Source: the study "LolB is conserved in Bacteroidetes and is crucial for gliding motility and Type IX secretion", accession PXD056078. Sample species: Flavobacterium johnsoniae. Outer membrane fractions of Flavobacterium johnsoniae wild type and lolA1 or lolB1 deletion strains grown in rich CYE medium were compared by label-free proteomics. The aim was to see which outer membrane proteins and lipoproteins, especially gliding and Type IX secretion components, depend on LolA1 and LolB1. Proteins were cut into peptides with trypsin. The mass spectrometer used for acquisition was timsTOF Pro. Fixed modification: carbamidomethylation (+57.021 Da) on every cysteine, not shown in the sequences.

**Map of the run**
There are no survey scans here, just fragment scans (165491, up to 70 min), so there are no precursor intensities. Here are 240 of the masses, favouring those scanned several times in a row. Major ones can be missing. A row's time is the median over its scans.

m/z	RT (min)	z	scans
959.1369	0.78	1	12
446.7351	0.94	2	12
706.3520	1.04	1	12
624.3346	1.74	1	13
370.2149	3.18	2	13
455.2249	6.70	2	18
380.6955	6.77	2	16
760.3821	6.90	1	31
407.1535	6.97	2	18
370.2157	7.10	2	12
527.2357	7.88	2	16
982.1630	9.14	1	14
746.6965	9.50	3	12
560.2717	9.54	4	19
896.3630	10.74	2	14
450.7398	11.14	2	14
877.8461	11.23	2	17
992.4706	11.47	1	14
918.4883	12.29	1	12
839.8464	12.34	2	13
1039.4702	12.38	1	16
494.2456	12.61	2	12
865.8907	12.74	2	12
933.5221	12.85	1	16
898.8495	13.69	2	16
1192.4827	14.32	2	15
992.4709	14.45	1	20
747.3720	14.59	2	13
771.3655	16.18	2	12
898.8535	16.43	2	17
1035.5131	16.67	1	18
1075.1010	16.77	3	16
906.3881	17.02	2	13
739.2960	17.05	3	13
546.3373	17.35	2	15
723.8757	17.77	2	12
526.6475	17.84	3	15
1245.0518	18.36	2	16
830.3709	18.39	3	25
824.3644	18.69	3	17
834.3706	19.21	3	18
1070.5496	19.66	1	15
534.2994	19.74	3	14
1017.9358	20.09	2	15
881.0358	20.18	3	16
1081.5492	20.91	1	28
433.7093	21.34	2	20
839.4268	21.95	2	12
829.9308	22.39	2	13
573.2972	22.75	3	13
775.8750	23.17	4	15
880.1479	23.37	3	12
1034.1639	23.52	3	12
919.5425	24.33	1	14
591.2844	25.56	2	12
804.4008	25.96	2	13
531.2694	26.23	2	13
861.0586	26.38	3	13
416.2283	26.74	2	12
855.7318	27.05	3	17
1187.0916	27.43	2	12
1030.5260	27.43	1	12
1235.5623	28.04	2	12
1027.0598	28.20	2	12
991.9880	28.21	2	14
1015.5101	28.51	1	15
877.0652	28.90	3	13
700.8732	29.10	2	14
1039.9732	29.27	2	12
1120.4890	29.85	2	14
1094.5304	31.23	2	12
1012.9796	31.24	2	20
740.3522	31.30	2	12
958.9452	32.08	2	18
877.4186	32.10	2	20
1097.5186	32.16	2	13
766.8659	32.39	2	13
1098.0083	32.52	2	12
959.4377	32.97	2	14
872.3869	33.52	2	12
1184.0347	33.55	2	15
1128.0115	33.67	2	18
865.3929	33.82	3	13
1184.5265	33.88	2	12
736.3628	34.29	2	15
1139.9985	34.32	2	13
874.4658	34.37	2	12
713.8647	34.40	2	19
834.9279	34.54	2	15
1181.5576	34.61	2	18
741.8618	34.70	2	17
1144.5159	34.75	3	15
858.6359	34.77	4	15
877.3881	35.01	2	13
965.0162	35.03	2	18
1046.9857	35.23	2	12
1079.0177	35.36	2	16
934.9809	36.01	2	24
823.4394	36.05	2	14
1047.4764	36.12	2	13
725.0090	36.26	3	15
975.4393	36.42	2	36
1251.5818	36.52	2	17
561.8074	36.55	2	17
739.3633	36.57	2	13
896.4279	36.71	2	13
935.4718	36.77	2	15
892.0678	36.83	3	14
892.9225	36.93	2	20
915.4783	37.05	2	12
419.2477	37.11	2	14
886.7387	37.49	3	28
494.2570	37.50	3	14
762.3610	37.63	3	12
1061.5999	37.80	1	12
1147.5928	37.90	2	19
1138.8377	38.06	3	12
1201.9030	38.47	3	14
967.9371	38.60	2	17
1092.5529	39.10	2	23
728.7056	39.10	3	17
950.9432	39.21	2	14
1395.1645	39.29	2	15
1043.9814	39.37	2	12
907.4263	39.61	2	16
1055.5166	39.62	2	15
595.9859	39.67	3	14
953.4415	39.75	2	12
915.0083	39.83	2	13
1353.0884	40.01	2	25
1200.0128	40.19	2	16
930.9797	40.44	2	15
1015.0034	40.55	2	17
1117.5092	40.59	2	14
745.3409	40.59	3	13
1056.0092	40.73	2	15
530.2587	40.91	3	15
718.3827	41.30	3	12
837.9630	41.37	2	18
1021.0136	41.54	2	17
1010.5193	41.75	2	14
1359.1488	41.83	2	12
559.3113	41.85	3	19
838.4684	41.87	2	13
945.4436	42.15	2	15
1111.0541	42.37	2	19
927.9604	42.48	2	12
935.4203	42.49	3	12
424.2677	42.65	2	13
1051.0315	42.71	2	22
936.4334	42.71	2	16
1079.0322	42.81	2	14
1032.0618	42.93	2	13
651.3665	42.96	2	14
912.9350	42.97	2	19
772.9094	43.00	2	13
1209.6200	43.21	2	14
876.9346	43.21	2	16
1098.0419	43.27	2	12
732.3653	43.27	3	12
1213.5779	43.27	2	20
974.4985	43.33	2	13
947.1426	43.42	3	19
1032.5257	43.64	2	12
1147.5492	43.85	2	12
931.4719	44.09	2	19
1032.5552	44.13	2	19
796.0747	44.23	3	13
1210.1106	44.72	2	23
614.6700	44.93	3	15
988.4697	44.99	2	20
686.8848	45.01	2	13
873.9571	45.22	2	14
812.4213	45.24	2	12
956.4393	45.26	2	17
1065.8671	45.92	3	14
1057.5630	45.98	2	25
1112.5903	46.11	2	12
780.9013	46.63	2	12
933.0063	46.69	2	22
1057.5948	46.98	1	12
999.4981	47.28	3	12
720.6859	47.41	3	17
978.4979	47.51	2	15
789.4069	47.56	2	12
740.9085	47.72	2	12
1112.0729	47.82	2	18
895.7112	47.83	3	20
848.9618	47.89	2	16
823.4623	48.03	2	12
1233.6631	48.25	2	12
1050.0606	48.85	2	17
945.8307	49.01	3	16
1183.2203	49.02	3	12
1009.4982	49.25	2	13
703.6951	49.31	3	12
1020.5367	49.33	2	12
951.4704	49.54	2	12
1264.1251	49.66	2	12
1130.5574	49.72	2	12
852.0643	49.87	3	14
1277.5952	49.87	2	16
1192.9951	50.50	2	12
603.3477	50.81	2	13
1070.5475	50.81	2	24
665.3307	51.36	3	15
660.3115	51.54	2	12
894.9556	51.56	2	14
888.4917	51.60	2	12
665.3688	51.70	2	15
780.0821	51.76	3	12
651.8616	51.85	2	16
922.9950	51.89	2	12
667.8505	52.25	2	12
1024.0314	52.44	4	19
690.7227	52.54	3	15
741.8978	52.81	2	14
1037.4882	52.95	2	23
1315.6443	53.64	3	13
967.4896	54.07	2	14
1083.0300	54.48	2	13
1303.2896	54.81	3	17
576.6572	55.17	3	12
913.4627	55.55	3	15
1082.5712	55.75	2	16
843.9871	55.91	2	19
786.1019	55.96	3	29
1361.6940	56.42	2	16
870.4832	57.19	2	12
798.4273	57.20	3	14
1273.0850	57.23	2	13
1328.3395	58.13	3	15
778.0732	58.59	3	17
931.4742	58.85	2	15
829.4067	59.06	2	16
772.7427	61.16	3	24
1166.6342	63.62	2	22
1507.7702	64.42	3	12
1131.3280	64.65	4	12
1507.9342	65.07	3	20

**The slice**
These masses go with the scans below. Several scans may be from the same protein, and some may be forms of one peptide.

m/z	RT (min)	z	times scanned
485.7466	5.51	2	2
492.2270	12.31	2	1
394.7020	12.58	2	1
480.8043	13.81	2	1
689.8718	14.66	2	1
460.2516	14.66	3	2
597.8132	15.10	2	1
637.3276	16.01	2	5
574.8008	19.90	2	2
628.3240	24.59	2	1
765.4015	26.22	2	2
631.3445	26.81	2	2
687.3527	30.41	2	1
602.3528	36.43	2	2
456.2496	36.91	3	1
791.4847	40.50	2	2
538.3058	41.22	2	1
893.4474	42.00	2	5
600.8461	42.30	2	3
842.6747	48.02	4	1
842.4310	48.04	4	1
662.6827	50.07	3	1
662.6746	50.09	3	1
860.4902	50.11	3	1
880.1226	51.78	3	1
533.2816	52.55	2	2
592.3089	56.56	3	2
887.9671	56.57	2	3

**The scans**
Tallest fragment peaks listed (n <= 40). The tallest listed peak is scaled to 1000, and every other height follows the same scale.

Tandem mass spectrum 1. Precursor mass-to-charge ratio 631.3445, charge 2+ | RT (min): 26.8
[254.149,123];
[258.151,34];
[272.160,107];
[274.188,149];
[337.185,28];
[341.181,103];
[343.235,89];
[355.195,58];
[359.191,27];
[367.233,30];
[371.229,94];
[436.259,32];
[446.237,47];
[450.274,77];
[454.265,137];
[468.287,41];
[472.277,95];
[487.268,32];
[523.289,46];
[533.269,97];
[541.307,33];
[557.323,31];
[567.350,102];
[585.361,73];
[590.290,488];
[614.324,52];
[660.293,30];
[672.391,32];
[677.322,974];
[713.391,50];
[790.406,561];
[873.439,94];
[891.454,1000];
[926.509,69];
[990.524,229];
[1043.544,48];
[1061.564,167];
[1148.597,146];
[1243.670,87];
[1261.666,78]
Candidate peptides: {"ISAVTLSGSGDVR": "99%"}
From: Putative auto-transporter adhesin head GIN domain-containing protein (Fjoh_2749, A5FGA3)
Explained peaks: 274.19 -> y2; 446.24 -> y4; 533.27 -> y5; 590.29 -> y6; 677.32 -> y7; 790.41 -> y8; 891.45 -> y9; 990.52 -> y10; 1061.56 -> y11; 1148.60 -> y12; 272.16 -> b3; 371.23 -> b4; 472.28 -> b5; 585.36 -> b6; 672.39 -> b7; 660.29 -> y7-17; 873.44 -> y9-18; 1043.54 -> y11-18; 254.15 -> b3-18; 454.27 -> b5-18; 567.35 -> b6-18; 343.24 -> a4; 359.19 -> int(SAVT)

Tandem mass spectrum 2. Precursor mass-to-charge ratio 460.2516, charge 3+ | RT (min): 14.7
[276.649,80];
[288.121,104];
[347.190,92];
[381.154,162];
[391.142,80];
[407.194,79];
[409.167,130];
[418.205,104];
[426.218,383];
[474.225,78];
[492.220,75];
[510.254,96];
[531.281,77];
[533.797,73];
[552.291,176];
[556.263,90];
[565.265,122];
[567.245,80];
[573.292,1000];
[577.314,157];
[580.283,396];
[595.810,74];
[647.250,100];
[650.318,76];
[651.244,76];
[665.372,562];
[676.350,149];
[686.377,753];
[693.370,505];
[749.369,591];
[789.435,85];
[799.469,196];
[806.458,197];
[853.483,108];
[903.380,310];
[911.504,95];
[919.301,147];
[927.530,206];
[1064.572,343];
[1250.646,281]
Candidate peptides: {"KGEHGALLFHNR": "99%"}
From: Sugar or nucleoside kinase, ribokinase family (SAMN05444388_101810, A0A1M5HDD8)
Explained peaks: 426.22 -> y3; 573.29 -> y4; 686.38 -> y5; 799.47 -> y6; 927.53 -> y8; 1064.57 -> y9; 1250.65 -> y11; 580.28 -> b6; 693.37 -> b7; 347.19 -> b7(2+); 806.46 -> b8; 556.26 -> y4-17; 853.48 -> y7-17; 492.22 -> b5-17; 676.35 -> b7-17; 789.44 -> b8-17; 552.29 -> a6; 665.37 -> a7; 381.15 -> int(GEHG)

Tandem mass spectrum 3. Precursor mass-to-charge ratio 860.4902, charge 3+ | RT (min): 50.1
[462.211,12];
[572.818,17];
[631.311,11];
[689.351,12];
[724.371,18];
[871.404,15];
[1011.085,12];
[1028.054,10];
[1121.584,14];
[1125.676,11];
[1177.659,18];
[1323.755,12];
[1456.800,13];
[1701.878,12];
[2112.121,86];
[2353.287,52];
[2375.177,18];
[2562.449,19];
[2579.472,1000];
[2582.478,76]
Candidate peptides: {"IIIKGEENLLQAIKVEVEGNELK": "90%"}
From: Putative auto-transporter adhesin head GIN domain-containing protein (Fjoh_2749, A5FGA3)
Explained peaks: 689.35 -> y6; 572.82 -> y10(2+); 1456.80 -> y13; 1028.05 -> y18(2+); 2112.12 -> y19; 2353.29 -> y21; 2579.47 -> parent

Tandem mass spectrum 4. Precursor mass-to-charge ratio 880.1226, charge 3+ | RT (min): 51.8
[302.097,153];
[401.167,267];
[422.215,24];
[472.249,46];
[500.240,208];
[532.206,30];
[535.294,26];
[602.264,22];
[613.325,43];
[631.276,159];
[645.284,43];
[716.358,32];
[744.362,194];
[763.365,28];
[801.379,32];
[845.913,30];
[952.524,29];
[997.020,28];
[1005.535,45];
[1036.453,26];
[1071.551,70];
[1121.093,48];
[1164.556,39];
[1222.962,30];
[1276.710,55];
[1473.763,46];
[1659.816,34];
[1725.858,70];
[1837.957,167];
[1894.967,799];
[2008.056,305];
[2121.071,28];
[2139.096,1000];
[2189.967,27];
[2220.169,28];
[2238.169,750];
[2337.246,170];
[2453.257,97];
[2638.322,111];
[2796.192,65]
Candidate peptides: {"DADVVMLGNLHPLVQSSVLDQMEK": "90%"}
From: Sugar or nucleoside kinase, ribokinase family (SAMN05444388_101810, A0A1M5HDD8)
Explained peaks: 763.37 -> y6; 1164.56 -> y10; 1473.76 -> y13; 1837.96 -> y16; 1894.97 -> y17; 2008.06 -> y18; 2139.10 -> y19; 2238.17 -> y20; 2337.25 -> y21; 302.10 -> b3; 401.17 -> b4; 500.24 -> b5; 631.28 -> b6; 744.36 -> b7; 801.38 -> b8; 2121.07 -> y19-18; 2220.17 -> y20-18; 2638.32 -> parent; 422.22 -> int(GNLH)

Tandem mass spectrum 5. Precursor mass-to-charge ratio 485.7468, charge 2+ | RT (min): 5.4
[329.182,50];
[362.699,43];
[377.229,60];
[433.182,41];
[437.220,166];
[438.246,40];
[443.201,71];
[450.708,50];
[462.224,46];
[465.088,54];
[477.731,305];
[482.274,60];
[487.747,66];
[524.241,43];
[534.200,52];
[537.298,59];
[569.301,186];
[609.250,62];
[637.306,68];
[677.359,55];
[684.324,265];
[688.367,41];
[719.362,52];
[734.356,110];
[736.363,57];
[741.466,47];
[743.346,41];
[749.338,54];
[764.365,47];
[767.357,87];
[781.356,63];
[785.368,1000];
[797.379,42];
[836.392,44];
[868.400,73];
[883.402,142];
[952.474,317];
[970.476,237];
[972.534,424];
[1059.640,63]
Candidate peptides: {"GKTDSFTSK": "90%"}
From: Putative auto-transporter adhesin head GIN domain-containing protein (Fjoh_2749, A5FGA3)
Explained peaks: 569.30 -> y5; 684.32 -> y6; 785.37 -> y7; 767.36 -> y7-18

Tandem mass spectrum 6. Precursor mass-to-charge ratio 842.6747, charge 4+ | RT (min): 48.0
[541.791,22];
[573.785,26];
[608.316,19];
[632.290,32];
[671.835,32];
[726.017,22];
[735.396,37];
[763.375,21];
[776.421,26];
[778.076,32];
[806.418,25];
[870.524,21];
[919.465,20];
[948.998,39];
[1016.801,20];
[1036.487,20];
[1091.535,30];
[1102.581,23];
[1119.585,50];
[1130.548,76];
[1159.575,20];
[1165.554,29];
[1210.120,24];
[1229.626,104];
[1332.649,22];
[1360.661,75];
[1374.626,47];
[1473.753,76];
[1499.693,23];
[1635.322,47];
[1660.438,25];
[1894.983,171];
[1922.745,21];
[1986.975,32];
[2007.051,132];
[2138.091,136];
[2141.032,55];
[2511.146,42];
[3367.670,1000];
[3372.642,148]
Candidate peptides: {"VPQNYKDADVVMLGNLHPLVQSSVLDQMEK": "90%"}
From: Sugar or nucleoside kinase, ribokinase family (SAMN05444388_101810, A0A1M5HDD8)
Explained peaks: 763.38 -> y6; 1036.49 -> y9; 919.47 -> y16(2+); 1119.59 -> y20(2+); 1130.55 -> b10; 1229.63 -> b11; 1360.66 -> b12; 1473.75 -> b13; 1894.98 -> b17; 1102.58 -> b20(2+); 735.40 -> b20(3+); 778.08 -> b21(3+); 1210.12 -> b22(2+); 573.79 -> y10-18(2+); 671.84 -> b12-18(2+)

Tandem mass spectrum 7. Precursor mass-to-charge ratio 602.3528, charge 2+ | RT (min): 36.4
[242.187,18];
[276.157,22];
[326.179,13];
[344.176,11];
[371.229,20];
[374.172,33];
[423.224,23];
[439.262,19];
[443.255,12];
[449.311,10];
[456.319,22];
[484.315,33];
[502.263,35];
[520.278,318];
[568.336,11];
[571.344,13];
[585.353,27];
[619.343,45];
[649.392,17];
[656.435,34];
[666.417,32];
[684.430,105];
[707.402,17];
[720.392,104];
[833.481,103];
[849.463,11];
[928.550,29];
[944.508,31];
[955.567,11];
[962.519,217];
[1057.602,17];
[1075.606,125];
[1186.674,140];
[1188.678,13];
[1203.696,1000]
Candidate peptides: {"KIEITVPFEK": "99%"}
From: Putative auto-transporter adhesin head GIN domain-containing protein (Fjoh_2749, A5FGA3)
Explained peaks: 276.16 -> y2; 423.22 -> y3; 520.28 -> y4; 619.34 -> y5; 720.39 -> y6; 833.48 -> y7; 962.52 -> y8; 1075.61 -> y9; 242.19 -> b2; 371.23 -> b3; 484.32 -> b4; 684.43 -> b6; 928.55 -> b8; 1057.60 -> b9; 502.26 -> y4-18; 944.51 -> y8-18; 568.34 -> b5-17; 666.42 -> b6-18; 456.32 -> a4; 656.44 -> a6; 1203.70 -> parent; 374.17 -> int(PFE)

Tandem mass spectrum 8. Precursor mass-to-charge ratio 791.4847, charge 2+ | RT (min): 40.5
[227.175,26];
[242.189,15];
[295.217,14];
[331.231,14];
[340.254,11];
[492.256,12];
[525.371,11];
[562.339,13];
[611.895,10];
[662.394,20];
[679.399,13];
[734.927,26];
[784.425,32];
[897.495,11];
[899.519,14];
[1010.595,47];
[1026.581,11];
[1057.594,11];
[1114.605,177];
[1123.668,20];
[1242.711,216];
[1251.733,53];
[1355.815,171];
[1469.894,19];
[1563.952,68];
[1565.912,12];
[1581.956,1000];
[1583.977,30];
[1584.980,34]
Candidate peptides: {"IIIKGEENLLQAIK": "99%"}
From: Putative auto-transporter adhesin head GIN domain-containing protein (Fjoh_2749, A5FGA3)
Explained peaks: 331.23 -> y3; 1057.59 -> y9; 1114.61 -> y10; 1242.71 -> y11; 1355.82 -> y12; 734.93 -> y13(2+); 227.18 -> b2; 340.25 -> b3; 525.37 -> b5; 897.50 -> b8; 1010.60 -> b9; 1123.67 -> b10; 562.34 -> b10(2+); 1251.73 -> b11; 1581.96 -> parent

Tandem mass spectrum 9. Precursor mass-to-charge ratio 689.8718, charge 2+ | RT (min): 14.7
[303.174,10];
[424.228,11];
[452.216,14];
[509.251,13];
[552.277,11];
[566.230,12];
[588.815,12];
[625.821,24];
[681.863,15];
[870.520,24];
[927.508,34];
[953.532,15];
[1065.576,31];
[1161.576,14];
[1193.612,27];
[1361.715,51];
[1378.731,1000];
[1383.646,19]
Candidate peptides: {"KGEHGALLFHNR": "90%"}
From: Sugar or nucleoside kinase, ribokinase family (SAMN05444388_101810, A0A1M5HDD8)
Explained peaks: 927.51 -> y8; 1193.61 -> y10; 625.82 -> y11(2+); 509.25 -> b5; 953.53 -> b9; 1378.73 -> parent

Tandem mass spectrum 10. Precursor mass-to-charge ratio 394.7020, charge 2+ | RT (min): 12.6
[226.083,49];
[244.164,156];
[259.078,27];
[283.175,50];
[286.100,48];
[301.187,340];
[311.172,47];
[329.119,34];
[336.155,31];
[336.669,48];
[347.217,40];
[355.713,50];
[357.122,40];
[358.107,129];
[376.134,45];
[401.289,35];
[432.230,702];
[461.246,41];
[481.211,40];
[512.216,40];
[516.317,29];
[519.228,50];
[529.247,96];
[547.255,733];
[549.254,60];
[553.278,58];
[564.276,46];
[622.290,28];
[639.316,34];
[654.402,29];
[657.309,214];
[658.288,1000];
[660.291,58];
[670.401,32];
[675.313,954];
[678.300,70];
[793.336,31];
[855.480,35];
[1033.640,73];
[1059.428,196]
Candidate peptides: {"IQDMGPK": "99%"}
From: Sugar or nucleoside kinase, ribokinase family (SAMN05444388_101810, A0A1M5HDD8)
Explained peaks: 244.16 -> y2; 301.19 -> y3; 432.23 -> y4; 547.26 -> y5; 675.31 -> y6; 283.18 -> y3-18; 529.25 -> y5-18; 657.31 -> y6-18; 658.29 -> y6-17

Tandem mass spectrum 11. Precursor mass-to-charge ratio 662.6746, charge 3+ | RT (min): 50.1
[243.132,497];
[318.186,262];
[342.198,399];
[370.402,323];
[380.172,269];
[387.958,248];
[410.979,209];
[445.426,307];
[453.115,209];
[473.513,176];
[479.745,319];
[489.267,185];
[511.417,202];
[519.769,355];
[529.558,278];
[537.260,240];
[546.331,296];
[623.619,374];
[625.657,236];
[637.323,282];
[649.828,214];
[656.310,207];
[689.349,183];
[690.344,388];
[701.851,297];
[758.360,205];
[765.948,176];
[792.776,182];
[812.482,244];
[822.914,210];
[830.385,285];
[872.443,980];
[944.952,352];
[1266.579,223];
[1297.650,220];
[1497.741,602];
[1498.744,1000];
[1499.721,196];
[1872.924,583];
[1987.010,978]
Candidate peptides: {"LEVFPQHFWLLEENGK": "90%"}
From: Ribosomal protein S18 acetylase RimI (SAMN05444388_11211, A0A1M5TSA4)
Explained peaks: 689.35 -> y6; 1497.74 -> y12; 822.91 -> y13(2+); 872.44 -> y14(2+); 1872.92 -> y15; 243.13 -> b2; 342.20 -> b3; 489.27 -> b4; 1297.65 -> b10; 1498.74 -> y12 iso1

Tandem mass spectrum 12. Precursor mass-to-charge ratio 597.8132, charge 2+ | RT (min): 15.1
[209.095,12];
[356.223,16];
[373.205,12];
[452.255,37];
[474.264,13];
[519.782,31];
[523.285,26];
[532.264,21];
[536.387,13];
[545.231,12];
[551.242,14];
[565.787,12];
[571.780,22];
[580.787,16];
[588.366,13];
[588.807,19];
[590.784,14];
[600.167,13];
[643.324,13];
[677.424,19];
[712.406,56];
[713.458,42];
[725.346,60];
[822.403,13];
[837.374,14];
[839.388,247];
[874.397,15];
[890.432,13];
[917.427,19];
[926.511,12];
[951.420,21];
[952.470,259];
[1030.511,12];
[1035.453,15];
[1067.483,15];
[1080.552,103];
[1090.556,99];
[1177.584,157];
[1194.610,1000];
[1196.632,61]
Candidate peptides: {"NKINSDAFSAK": "99%"}
From: Putative auto-transporter adhesin head GIN domain-containing protein (Fjoh_2749, A5FGA3)
Explained peaks: 452.26 -> y4; 523.29 -> y5; 725.35 -> y7; 839.39 -> y8; 952.47 -> y9; 1080.55 -> y10; 356.22 -> b3; 890.43 -> b8; 532.26 -> y10-17(2+); 1030.51 -> b10-18; 588.81 -> parent-18(2+); 1194.61 -> parent

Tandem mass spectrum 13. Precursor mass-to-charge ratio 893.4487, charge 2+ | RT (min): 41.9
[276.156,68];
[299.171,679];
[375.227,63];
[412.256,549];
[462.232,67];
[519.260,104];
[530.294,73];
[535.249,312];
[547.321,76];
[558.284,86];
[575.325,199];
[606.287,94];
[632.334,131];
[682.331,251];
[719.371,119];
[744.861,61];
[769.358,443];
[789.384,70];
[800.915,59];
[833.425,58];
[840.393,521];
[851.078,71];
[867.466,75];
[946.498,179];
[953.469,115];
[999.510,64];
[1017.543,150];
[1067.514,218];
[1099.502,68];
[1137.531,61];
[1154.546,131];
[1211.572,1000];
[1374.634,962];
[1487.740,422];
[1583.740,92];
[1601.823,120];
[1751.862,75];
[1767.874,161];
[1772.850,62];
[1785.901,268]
Candidate peptides: {"NAIIYGSNLASFCVEK": "99%"}
From: Sugar or nucleoside kinase, ribokinase family (SAMN05444388_101810, A0A1M5HDD8)
Explained peaks: 276.16 -> y2; 375.23 -> y3; 535.25 -> y4; 682.33 -> y5; 769.36 -> y6; 840.39 -> y7; 953.47 -> y8; 1067.51 -> y9; 1154.55 -> y10; 1211.57 -> y11; 606.29 -> y11(2+); 1374.63 -> y12; 1487.74 -> y13; 800.92 -> y14(2+); 299.17 -> b3; 412.26 -> b4; 575.33 -> b5; 632.33 -> b6; 719.37 -> b7; 833.43 -> b8; 946.50 -> b9; 1017.54 -> b10; 1137.53 -> y10-17; 558.28 -> b5-17; 999.51 -> b10-18; 547.32 -> a5

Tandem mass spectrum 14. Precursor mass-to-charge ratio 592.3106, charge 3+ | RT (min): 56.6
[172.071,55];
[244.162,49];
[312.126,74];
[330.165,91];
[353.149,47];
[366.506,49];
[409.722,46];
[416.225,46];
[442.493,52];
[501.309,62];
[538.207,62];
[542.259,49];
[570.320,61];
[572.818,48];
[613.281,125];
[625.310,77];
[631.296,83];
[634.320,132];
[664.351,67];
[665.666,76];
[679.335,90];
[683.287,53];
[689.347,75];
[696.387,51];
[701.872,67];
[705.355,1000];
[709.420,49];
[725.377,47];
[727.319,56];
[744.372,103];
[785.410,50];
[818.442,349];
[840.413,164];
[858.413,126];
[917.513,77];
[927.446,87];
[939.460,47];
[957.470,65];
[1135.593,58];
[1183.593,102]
Candidate peptides: {"DTLATELNVLADFQPK": "99%"}
From: Sugar or nucleoside kinase, ribokinase family (SAMN05444388_101810, A0A1M5HDD8)
Explained peaks: 244.16 -> y2; 634.32 -> y5; 705.36 -> y6; 818.44 -> y7; 409.72 -> y7(2+); 917.51 -> y8; 572.82 -> y10(2+); 330.17 -> b3; 631.30 -> b6; 744.37 -> b7; 858.41 -> b8; 957.47 -> b9; 613.28 -> b6-18; 840.41 -> b8-18; 939.46 -> b9-18

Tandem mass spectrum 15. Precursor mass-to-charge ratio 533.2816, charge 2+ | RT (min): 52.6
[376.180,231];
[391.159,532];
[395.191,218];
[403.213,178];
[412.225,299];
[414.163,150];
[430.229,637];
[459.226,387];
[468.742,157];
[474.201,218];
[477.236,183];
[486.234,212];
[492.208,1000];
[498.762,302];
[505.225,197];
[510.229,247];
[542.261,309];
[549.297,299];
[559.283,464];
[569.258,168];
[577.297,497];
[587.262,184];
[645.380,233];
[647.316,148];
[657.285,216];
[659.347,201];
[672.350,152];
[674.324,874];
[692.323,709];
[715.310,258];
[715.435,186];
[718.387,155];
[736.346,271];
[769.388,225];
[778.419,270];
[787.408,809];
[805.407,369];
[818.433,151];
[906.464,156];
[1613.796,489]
Candidate peptides: {"SLTQFDIEI": "55%"}
From: Sugar or nucleoside kinase, ribokinase family (SAMN05444388_101810, A0A1M5HDD8), if the peptide is right
Explained peaks: 430.23 -> b4; 577.30 -> b5; 692.32 -> b6; 805.41 -> b7; 412.23 -> b4-18; 559.28 -> b5-18; 674.32 -> b6-18; 787.41 -> b7-18; 391.16 -> int(QFD); 492.21 -> int(TQFD)

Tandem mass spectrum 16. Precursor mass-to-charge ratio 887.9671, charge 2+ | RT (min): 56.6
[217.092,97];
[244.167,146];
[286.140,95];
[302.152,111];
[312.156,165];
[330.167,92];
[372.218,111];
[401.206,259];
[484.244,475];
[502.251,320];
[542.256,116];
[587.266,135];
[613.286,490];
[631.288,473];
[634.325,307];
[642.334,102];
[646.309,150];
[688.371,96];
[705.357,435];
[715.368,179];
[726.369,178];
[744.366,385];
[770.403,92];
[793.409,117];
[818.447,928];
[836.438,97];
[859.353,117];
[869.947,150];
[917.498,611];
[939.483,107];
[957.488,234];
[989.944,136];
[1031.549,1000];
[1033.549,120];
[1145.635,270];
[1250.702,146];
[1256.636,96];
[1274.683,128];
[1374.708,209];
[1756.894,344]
Same neutral mass as scan 14, in a different charge state and at about the same time. Recurring here: scan 14's b6, b7, b9, y2, y5, y6, y7 and y8.
Candidate peptides: {"DTLATELNVLADFQPK": "99%"}
From: Sugar or nucleoside kinase, ribokinase family (SAMN05444388_101810, A0A1M5HDD8)
Explained peaks: 244.17 -> y2; 372.22 -> y3; 634.33 -> y5; 705.36 -> y6; 818.45 -> y7; 917.50 -> y8; 1031.55 -> y9; 1374.71 -> y12; 330.17 -> b3; 401.21 -> b4; 502.25 -> b5; 631.29 -> b6; 744.37 -> b7; 957.49 -> b9; 1256.64 -> b12; 312.16 -> b3-18; 484.24 -> b5-18; 613.29 -> b6-18; 726.37 -> b7-18; 939.48 -> b9-18

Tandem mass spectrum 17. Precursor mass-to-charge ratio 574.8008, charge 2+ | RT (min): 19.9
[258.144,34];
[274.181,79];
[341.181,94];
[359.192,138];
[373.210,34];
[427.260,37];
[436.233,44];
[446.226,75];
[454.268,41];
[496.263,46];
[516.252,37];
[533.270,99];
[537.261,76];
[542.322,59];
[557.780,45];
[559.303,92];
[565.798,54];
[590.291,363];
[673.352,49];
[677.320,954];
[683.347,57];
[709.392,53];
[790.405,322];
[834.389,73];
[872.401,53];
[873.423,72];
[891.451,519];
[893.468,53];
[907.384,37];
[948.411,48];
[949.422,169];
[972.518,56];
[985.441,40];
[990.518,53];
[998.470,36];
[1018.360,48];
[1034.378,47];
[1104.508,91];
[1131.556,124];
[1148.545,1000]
Compared with scan 1, this peptide measures about 113.09 Da lighter. Recurring here: that scan's y5, y6, y7, y8, y9 and y10. Shifted by that mass: scan 1's b4 to 258.14 (b3 here), b5 to 359.19 (b4 here), b7 to 559.30 (b6 here).
Candidate peptides: {"SAVTLSGSGDVR": "99%"}
From: Putative auto-transporter adhesin head GIN domain-containing protein (Fjoh_2749, A5FGA3)
Explained peaks: 533.27 -> y5; 590.29 -> y6; 677.32 -> y7; 790.41 -> y8; 891.45 -> y9; 446.23 -> y9(2+); 990.52 -> y10; 258.14 -> b3; 359.19 -> b4; 559.30 -> b6; 972.52 -> y10-18; 341.18 -> b4-18; 454.27 -> b5-18; 565.80 -> parent-18(2+)

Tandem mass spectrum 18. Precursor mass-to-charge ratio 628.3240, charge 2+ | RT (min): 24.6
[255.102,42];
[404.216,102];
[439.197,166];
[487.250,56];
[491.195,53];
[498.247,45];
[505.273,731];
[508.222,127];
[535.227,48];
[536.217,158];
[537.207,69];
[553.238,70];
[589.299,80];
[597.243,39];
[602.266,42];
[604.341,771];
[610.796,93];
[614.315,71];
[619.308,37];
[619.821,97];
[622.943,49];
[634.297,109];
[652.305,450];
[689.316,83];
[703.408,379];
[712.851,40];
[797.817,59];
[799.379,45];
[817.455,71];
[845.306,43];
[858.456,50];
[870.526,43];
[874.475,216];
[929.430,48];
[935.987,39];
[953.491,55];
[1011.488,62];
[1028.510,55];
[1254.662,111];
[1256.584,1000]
Candidate peptides: {"INGN[-17.0265]GNVVTQTR": "35%"}
From: Putative auto-transporter adhesin head GIN domain-containing protein (Fjoh_2749, A5FGA3), if the peptide is right
Explained peaks: 505.27 -> y4; 604.34 -> y5; 703.41 -> y6; 817.46 -> y7; 874.48 -> y8; 1028.51 -> y10; 439.20 -> b5; 553.24 -> b6; 652.31 -> b7; 953.49 -> y9-18; 1011.49 -> y10-17; 535.23 -> b6-18; 536.22 -> b6-17; 634.30 -> b7-18

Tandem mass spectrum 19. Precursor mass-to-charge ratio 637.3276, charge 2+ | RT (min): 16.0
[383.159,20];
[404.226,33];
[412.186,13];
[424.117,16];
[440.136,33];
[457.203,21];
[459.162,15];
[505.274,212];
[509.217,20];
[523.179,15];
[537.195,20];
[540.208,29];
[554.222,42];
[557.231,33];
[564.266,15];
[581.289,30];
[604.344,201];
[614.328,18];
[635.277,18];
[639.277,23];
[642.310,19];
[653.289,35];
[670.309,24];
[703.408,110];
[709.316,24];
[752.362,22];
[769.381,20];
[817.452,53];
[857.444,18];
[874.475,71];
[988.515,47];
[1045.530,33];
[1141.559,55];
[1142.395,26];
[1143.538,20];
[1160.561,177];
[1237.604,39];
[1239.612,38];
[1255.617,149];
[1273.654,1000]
Candidate peptides: {"IN[+0.9840]GNGNVVTQTR": "99%"}
From: Putative auto-transporter adhesin head GIN domain-containing protein (Fjoh_2749, A5FGA3)
Explained peaks: 404.23 -> y3; 505.27 -> y4; 604.34 -> y5; 703.41 -> y6; 817.45 -> y7; 874.48 -> y8; 988.52 -> y9; 1045.53 -> y10; 1160.56 -> y11; 457.20 -> b5; 670.31 -> b7; 769.38 -> b8; 857.44 -> y8-17; 1143.54 -> y11-17; 383.16 -> b4-17; 554.22 -> b6-17; 653.29 -> b7-17; 752.36 -> b8-17; 1273.65 -> parent

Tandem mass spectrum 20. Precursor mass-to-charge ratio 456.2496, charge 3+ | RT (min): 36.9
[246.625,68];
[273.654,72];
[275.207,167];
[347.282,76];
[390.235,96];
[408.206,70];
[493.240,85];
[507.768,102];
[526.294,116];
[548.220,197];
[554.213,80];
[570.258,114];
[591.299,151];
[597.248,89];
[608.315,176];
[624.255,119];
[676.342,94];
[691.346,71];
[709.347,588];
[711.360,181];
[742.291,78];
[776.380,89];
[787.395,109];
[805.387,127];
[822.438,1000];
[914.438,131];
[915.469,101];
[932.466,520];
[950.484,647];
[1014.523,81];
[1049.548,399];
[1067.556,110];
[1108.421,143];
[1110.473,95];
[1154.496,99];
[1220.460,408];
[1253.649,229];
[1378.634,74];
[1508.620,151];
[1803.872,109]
Candidate peptides: no reliable match

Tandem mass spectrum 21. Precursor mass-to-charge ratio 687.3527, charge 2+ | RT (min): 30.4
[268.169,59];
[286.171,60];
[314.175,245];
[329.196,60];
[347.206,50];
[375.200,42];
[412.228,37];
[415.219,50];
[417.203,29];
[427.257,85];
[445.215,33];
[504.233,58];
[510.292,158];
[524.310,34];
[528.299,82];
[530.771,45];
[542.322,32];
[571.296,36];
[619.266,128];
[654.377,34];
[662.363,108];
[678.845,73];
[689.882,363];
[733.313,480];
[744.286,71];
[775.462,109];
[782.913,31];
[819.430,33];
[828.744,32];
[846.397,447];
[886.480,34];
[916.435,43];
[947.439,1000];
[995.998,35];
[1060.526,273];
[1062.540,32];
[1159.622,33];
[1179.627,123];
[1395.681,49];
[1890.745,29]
Candidate peptides: {"VDVITINDEEAR": "99%"}
From: Sugar or nucleoside kinase, ribokinase family (SAMN05444388_101810, A0A1M5HDD8)
Explained peaks: 375.20 -> y3; 504.23 -> y4; 619.27 -> y5; 733.31 -> y6; 846.40 -> y7; 947.44 -> y8; 1060.53 -> y9; 530.77 -> y9(2+); 314.18 -> b3; 427.26 -> b4; 528.30 -> b5; 571.30 -> y10-18(2+); 510.29 -> b5-18; 286.17 -> a3; 678.85 -> parent-17(2+)

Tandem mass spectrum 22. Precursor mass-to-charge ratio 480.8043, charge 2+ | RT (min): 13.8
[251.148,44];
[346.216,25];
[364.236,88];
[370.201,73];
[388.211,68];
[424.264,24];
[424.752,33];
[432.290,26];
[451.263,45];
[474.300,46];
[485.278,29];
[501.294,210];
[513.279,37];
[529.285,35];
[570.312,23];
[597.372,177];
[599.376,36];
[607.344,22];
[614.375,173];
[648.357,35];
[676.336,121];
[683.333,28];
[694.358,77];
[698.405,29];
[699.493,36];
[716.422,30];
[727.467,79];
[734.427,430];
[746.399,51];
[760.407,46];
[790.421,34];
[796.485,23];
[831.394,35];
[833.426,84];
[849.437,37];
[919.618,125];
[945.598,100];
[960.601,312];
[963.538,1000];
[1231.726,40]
Candidate peptides: {"LIHHLISK": "99%"}
From: Ribosomal protein S18 acetylase RimI (SAMN05444388_11211, A0A1M5TSA4)
Explained peaks: 597.37 -> y5; 734.43 -> y6; 424.26 -> y7(2+); 364.24 -> b3; 501.29 -> b4; 251.15 -> b4(2+); 614.38 -> b5; 727.47 -> b6; 716.42 -> y6-18; 796.49 -> b7-18; 960.60 -> parent; 388.21 -> int(IHH)

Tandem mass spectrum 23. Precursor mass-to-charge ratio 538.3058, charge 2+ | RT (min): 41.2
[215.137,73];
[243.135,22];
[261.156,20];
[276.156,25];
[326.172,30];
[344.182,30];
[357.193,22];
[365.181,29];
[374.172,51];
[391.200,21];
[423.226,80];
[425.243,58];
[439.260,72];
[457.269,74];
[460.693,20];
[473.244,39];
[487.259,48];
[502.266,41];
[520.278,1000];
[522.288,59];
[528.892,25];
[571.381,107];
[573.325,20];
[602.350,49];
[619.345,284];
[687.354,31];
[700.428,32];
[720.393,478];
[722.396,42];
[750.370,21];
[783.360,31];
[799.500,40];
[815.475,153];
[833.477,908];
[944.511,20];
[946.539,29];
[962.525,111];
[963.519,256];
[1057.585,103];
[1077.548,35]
Relative to scan 7, the neutral mass is about 128.09 Da lighter. The peaks in common include scan 7's y2, y3, y4, y5, y6, y7 and y8. Shifted by that mass: scan 7's b3 to 243.14 (b2 here).
Candidate peptides: {"IEITVPFEK": "99%"}
From: Putative auto-transporter adhesin head GIN domain-containing protein (Fjoh_2749, A5FGA3)
Explained peaks: 276.16 -> y2; 423.23 -> y3; 520.28 -> y4; 619.35 -> y5; 720.39 -> y6; 833.48 -> y7; 962.53 -> y8; 243.14 -> b2; 457.27 -> b4; 502.27 -> y4-18; 815.48 -> y7-18; 944.51 -> y8-18; 473.24 -> y8-17(2+); 439.26 -> b4-18; 215.14 -> a2; 326.17 -> int(EIT-18); 344.18 -> int(EIT); 374.17 -> int(PFE)

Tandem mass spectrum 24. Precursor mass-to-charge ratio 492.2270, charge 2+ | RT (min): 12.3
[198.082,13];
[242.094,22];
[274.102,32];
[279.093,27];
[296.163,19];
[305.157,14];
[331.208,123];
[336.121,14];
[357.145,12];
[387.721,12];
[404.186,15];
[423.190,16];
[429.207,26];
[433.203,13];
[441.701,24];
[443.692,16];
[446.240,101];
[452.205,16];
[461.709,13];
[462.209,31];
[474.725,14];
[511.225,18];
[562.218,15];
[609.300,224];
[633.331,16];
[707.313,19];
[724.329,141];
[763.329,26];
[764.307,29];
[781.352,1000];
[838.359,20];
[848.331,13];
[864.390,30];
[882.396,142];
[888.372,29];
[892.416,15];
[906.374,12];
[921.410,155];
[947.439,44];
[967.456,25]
Candidate peptides: {"TTGDYDGVR": "99%"}
From: Putative auto-transporter adhesin head GIN domain-containing protein (Fjoh_2749, A5FGA3)
Explained peaks: 331.21 -> y3; 446.24 -> y4; 609.30 -> y5; 305.16 -> y5(2+); 724.33 -> y6; 781.35 -> y7; 882.40 -> y8; 441.70 -> y8(2+); 429.21 -> y4-17; 707.31 -> y6-17; 763.33 -> y7-18; 864.39 -> y8-18; 357.15 -> b4-18; 274.10 -> int(TGD); 336.12 -> int(GDY)

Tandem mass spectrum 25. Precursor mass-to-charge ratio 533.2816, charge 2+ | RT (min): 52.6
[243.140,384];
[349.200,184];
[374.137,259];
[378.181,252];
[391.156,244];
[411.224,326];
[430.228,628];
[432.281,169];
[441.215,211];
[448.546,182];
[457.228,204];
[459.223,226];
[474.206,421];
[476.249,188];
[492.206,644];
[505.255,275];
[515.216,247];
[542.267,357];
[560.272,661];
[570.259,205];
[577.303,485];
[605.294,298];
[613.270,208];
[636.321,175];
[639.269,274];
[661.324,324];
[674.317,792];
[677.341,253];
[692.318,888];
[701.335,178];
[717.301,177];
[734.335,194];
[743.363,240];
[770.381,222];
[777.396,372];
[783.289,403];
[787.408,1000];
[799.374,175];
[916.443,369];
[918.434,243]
Candidate peptides: {"SLTQFDIEI": "40%"}
From: Sugar or nucleoside kinase, ribokinase family (SAMN05444388_101810, A0A1M5HDD8), if the peptide is right
Explained peaks: 636.32 -> y5; 430.23 -> b4; 577.30 -> b5; 692.32 -> b6; 560.27 -> b5-17; 674.32 -> b6-18; 787.41 -> b7-18; 916.44 -> b8-18; 492.21 -> int(TQFD)

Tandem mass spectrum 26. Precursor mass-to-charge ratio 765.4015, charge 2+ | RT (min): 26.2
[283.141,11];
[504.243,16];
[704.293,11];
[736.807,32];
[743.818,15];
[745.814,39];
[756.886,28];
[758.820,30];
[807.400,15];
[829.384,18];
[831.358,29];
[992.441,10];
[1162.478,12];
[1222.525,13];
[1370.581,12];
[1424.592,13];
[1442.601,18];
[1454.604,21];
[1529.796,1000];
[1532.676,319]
Candidate peptides: {"RVDVITINDEEAR": "60%"}
From: Sugar or nucleoside kinase, ribokinase family (SAMN05444388_101810, A0A1M5HDD8), if the peptide is right
Explained peaks: 504.24 -> y4; 829.38 -> y7-17; 756.89 -> parent-17(2+); 1529.80 -> parent

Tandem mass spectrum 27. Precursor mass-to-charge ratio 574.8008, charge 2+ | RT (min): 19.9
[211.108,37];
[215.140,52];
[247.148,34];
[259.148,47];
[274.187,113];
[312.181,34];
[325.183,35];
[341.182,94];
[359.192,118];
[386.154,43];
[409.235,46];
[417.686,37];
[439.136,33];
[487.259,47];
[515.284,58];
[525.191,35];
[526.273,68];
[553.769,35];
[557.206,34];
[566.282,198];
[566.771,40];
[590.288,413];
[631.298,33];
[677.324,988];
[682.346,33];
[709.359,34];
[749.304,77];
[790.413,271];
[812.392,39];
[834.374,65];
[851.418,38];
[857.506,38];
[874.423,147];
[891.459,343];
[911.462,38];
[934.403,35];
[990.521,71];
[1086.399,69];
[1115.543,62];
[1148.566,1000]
The same precursor as scan 17 and at about the same time. Recurring here: scan 17's b4, y6, y7, y8, y9 and y10.
Candidate peptides: {"SAVTLSGSGDVR": "99%"}
From: Putative auto-transporter adhesin head GIN domain-containing protein (Fjoh_2749, A5FGA3)
Explained peaks: 274.19 -> y2; 590.29 -> y6; 677.32 -> y7; 790.41 -> y8; 891.46 -> y9; 990.52 -> y10; 359.19 -> b4; 874.42 -> y9-17; 341.18 -> b4-18; 566.28 -> parent-17(2+); 215.14 -> int(TL)

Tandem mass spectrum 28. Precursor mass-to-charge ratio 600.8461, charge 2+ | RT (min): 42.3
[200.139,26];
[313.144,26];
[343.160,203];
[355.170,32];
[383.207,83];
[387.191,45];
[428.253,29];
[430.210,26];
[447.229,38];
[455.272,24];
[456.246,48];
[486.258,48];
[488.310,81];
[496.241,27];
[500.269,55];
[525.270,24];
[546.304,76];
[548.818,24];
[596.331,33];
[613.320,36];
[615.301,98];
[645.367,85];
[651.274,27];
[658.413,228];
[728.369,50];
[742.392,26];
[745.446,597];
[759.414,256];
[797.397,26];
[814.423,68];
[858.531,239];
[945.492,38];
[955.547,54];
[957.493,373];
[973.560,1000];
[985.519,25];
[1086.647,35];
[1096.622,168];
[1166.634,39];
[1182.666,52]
Candidate peptides: {"NIDISGIEIVK": "99%"}
From: Sugar or nucleoside kinase, ribokinase family (SAMN05444388_101810, A0A1M5HDD8)
Explained peaks: 488.31 -> y4; 658.41 -> y6; 745.45 -> y7; 858.53 -> y8; 973.56 -> y9; 1086.65 -> y10; 343.16 -> b3; 456.25 -> b4; 955.55 -> y9-18; 525.27 -> b5-18; 200.14 -> a2; 428.25 -> a4; 387.19 -> int(SGIE)

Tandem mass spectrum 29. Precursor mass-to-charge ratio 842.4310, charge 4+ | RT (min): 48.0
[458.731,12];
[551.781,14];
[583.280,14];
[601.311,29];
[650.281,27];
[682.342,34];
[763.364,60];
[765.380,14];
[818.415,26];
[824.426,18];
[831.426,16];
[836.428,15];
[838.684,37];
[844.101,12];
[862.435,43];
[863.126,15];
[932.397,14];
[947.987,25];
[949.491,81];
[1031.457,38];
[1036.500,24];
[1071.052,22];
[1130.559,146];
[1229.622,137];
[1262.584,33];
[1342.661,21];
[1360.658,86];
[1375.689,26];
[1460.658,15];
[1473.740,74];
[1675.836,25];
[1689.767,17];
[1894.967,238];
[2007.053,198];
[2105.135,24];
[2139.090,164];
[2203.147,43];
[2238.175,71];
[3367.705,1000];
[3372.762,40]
Candidate peptides: {"VPQNYKDADVVMLGNLHPLVQ[-17.0265]SSVLDQM[+15.9949]EK": "20%", "VPQNYKDADVVMLGNLHPLVQSSVLDQ[-17.0265]M[+15.9949]EK": "15%"}
The doubt is over which residue is modified.
From: Sugar or nucleoside kinase, ribokinase family (SAMN05444388_101810, A0A1M5HDD8), if the peptide is right
Explained peaks (best match): 1262.58 -> y11; 1375.69 -> y12; 2007.05 -> y18; 458.73 -> b8(2+); 1130.56 -> b10; 1229.62 -> b11; 1360.66 -> b12; 1473.74 -> b13; 1894.97 -> b17; 947.99 -> b17(2+); 2105.14 -> b19; 1342.66 -> b12-18

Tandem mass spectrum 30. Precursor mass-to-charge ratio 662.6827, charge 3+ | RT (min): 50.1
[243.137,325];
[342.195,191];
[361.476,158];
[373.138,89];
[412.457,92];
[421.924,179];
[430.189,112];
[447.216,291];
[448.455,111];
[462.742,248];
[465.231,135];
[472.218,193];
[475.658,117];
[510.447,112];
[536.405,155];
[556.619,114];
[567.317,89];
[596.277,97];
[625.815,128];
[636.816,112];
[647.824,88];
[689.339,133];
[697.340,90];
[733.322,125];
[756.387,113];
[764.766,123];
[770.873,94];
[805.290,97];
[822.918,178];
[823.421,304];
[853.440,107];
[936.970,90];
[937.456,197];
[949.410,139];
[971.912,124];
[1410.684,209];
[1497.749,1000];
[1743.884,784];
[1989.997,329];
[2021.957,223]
Same precursor as scan 11 and at about the same time. Shared peaks include that scan's b2, y6, y12 and y13(2+).
Candidate peptides: {"LEVFPQHFWLLEENGK": "90%"}
From: Ribosomal protein S18 acetylase RimI (SAMN05444388_11211, A0A1M5TSA4)
Explained peaks: 447.22 -> y4; 689.34 -> y6; 636.82 -> y10(2+); 1497.75 -> y12; 822.92 -> y13(2+); 1743.88 -> y14; 936.97 -> y15(2+); 243.14 -> b2; 430.19 -> y4-17; 373.14 -> int(EEN); 823.42 -> y13(2+) iso1

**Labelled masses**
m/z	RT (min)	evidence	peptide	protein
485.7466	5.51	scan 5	GKTDSFTSK	Putative auto-transporter adhesin head GIN domain-containing protein (A5FGA3)
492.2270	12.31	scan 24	TTGDYDGVR	Putative auto-transporter adhesin head GIN domain-containing protein (A5FGA3)
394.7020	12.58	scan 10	IQDMGPK	Sugar or nucleoside kinase, ribokinase family (A0A1M5HDD8)
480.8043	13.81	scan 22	LIHHLISK	Ribosomal protein S18 acetylase RimI (A0A1M5TSA4)
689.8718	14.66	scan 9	KGEHGALLFHNR	Sugar or nucleoside kinase, ribokinase family (A0A1M5HDD8)
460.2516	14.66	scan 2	KGEHGALLFHNR	Sugar or nucleoside kinase, ribokinase family (A0A1M5HDD8)
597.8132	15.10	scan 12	NKINSDAFSAK	Putative auto-transporter adhesin head GIN domain-containing protein (A5FGA3)
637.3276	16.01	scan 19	IN[+0.9840]GNGNVVTQTR	Putative auto-transporter adhesin head GIN domain-containing protein (A5FGA3)
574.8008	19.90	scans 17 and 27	SAVTLSGSGDVR	Putative auto-transporter adhesin head GIN domain-containing protein (A5FGA3)
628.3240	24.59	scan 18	INGN[-17.0265]GNVVTQTR (only a guess)	Putative auto-transporter adhesin head GIN domain-containing protein (A5FGA3), if the peptide is right
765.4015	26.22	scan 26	RVDVITINDEEAR (uncertain)	Sugar or nucleoside kinase, ribokinase family (A0A1M5HDD8), if the peptide is right
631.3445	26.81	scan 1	ISAVTLSGSGDVR	Putative auto-transporter adhesin head GIN domain-containing protein (A5FGA3)
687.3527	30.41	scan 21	VDVITINDEEAR	Sugar or nucleoside kinase, ribokinase family (A0A1M5HDD8)
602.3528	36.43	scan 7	KIEITVPFEK	Putative auto-transporter adhesin head GIN domain-containing protein (A5FGA3)
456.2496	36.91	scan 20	no label	-
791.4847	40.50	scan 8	IIIKGEENLLQAIK	Putative auto-transporter adhesin head GIN domain-containing protein (A5FGA3)
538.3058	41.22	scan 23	IEITVPFEK	Putative auto-transporter adhesin head GIN domain-containing protein (A5FGA3)
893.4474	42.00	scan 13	NAIIYGSNLASFCVEK	Sugar or nucleoside kinase, ribokinase family (A0A1M5HDD8)
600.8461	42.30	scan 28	NIDISGIEIVK	Sugar or nucleoside kinase, ribokinase family (A0A1M5HDD8)
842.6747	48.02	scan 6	VPQNYKDADVVMLGNLHPLVQSSVLDQMEK	Sugar or nucleoside kinase, ribokinase family (A0A1M5HDD8)
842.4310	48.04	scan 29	VPQNYKDADVVMLGNLHPLVQ[-17.0265]SSVLDQM[+15.9949]EK (only a guess)	Sugar or nucleoside kinase, ribokinase family (A0A1M5HDD8), if the peptide is right
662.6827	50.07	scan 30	LEVFPQHFWLLEENGK	Ribosomal protein S18 acetylase RimI (A0A1M5TSA4)
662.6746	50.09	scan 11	LEVFPQHFWLLEENGK	Ribosomal protein S18 acetylase RimI (A0A1M5TSA4)
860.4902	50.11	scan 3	IIIKGEENLLQAIKVEVEGNELK	Putative auto-transporter adhesin head GIN domain-containing protein (A5FGA3)
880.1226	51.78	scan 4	DADVVMLGNLHPLVQSSVLDQMEK	Sugar or nucleoside kinase, ribokinase family (A0A1M5HDD8)
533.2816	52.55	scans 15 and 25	SLTQFDIEI (uncertain)	Sugar or nucleoside kinase, ribokinase family (A0A1M5HDD8), if the peptide is right
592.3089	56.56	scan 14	DTLATELNVLADFQPK	Sugar or nucleoside kinase, ribokinase family (A0A1M5HDD8)
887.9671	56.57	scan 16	DTLATELNVLADFQPK	Sugar or nucleoside kinase, ribokinase family (A0A1M5HDD8)

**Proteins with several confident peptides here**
- Scans 1, 3, 5, 7, 8, 12, 17, 19, 23, 24 and 27: 10 peptides of Putative auto-transporter adhesin head GIN domain-containing protein (Fjoh_2749, A5FGA3). These scans cover residues 25-45, 62-84, 100-122, 125-135 and 165-173 of its 240 residues. Scan 18 may belong here too.
- Scans 2, 4, 6, 9, 10, 13, 14, 16, 21 and 28: 8 peptides of Sugar or nucleoside kinase, ribokinase family (SAMN05444388_101810, A0A1M5HDD8). These scans cover residues 66-76, 95-140, 168-179, 194-200, 206-217 and 261-276 of its 307 residues. Scans 15, 25, 26 and 29 may belong here too.
- Scans 11, 22 and 30: 2 peptides of Ribosomal protein S18 acetylase RimI (SAMN05444388_11211, A0A1M5TSA4). These scans cover residues 37-52 and 105-112 of its 160 residues.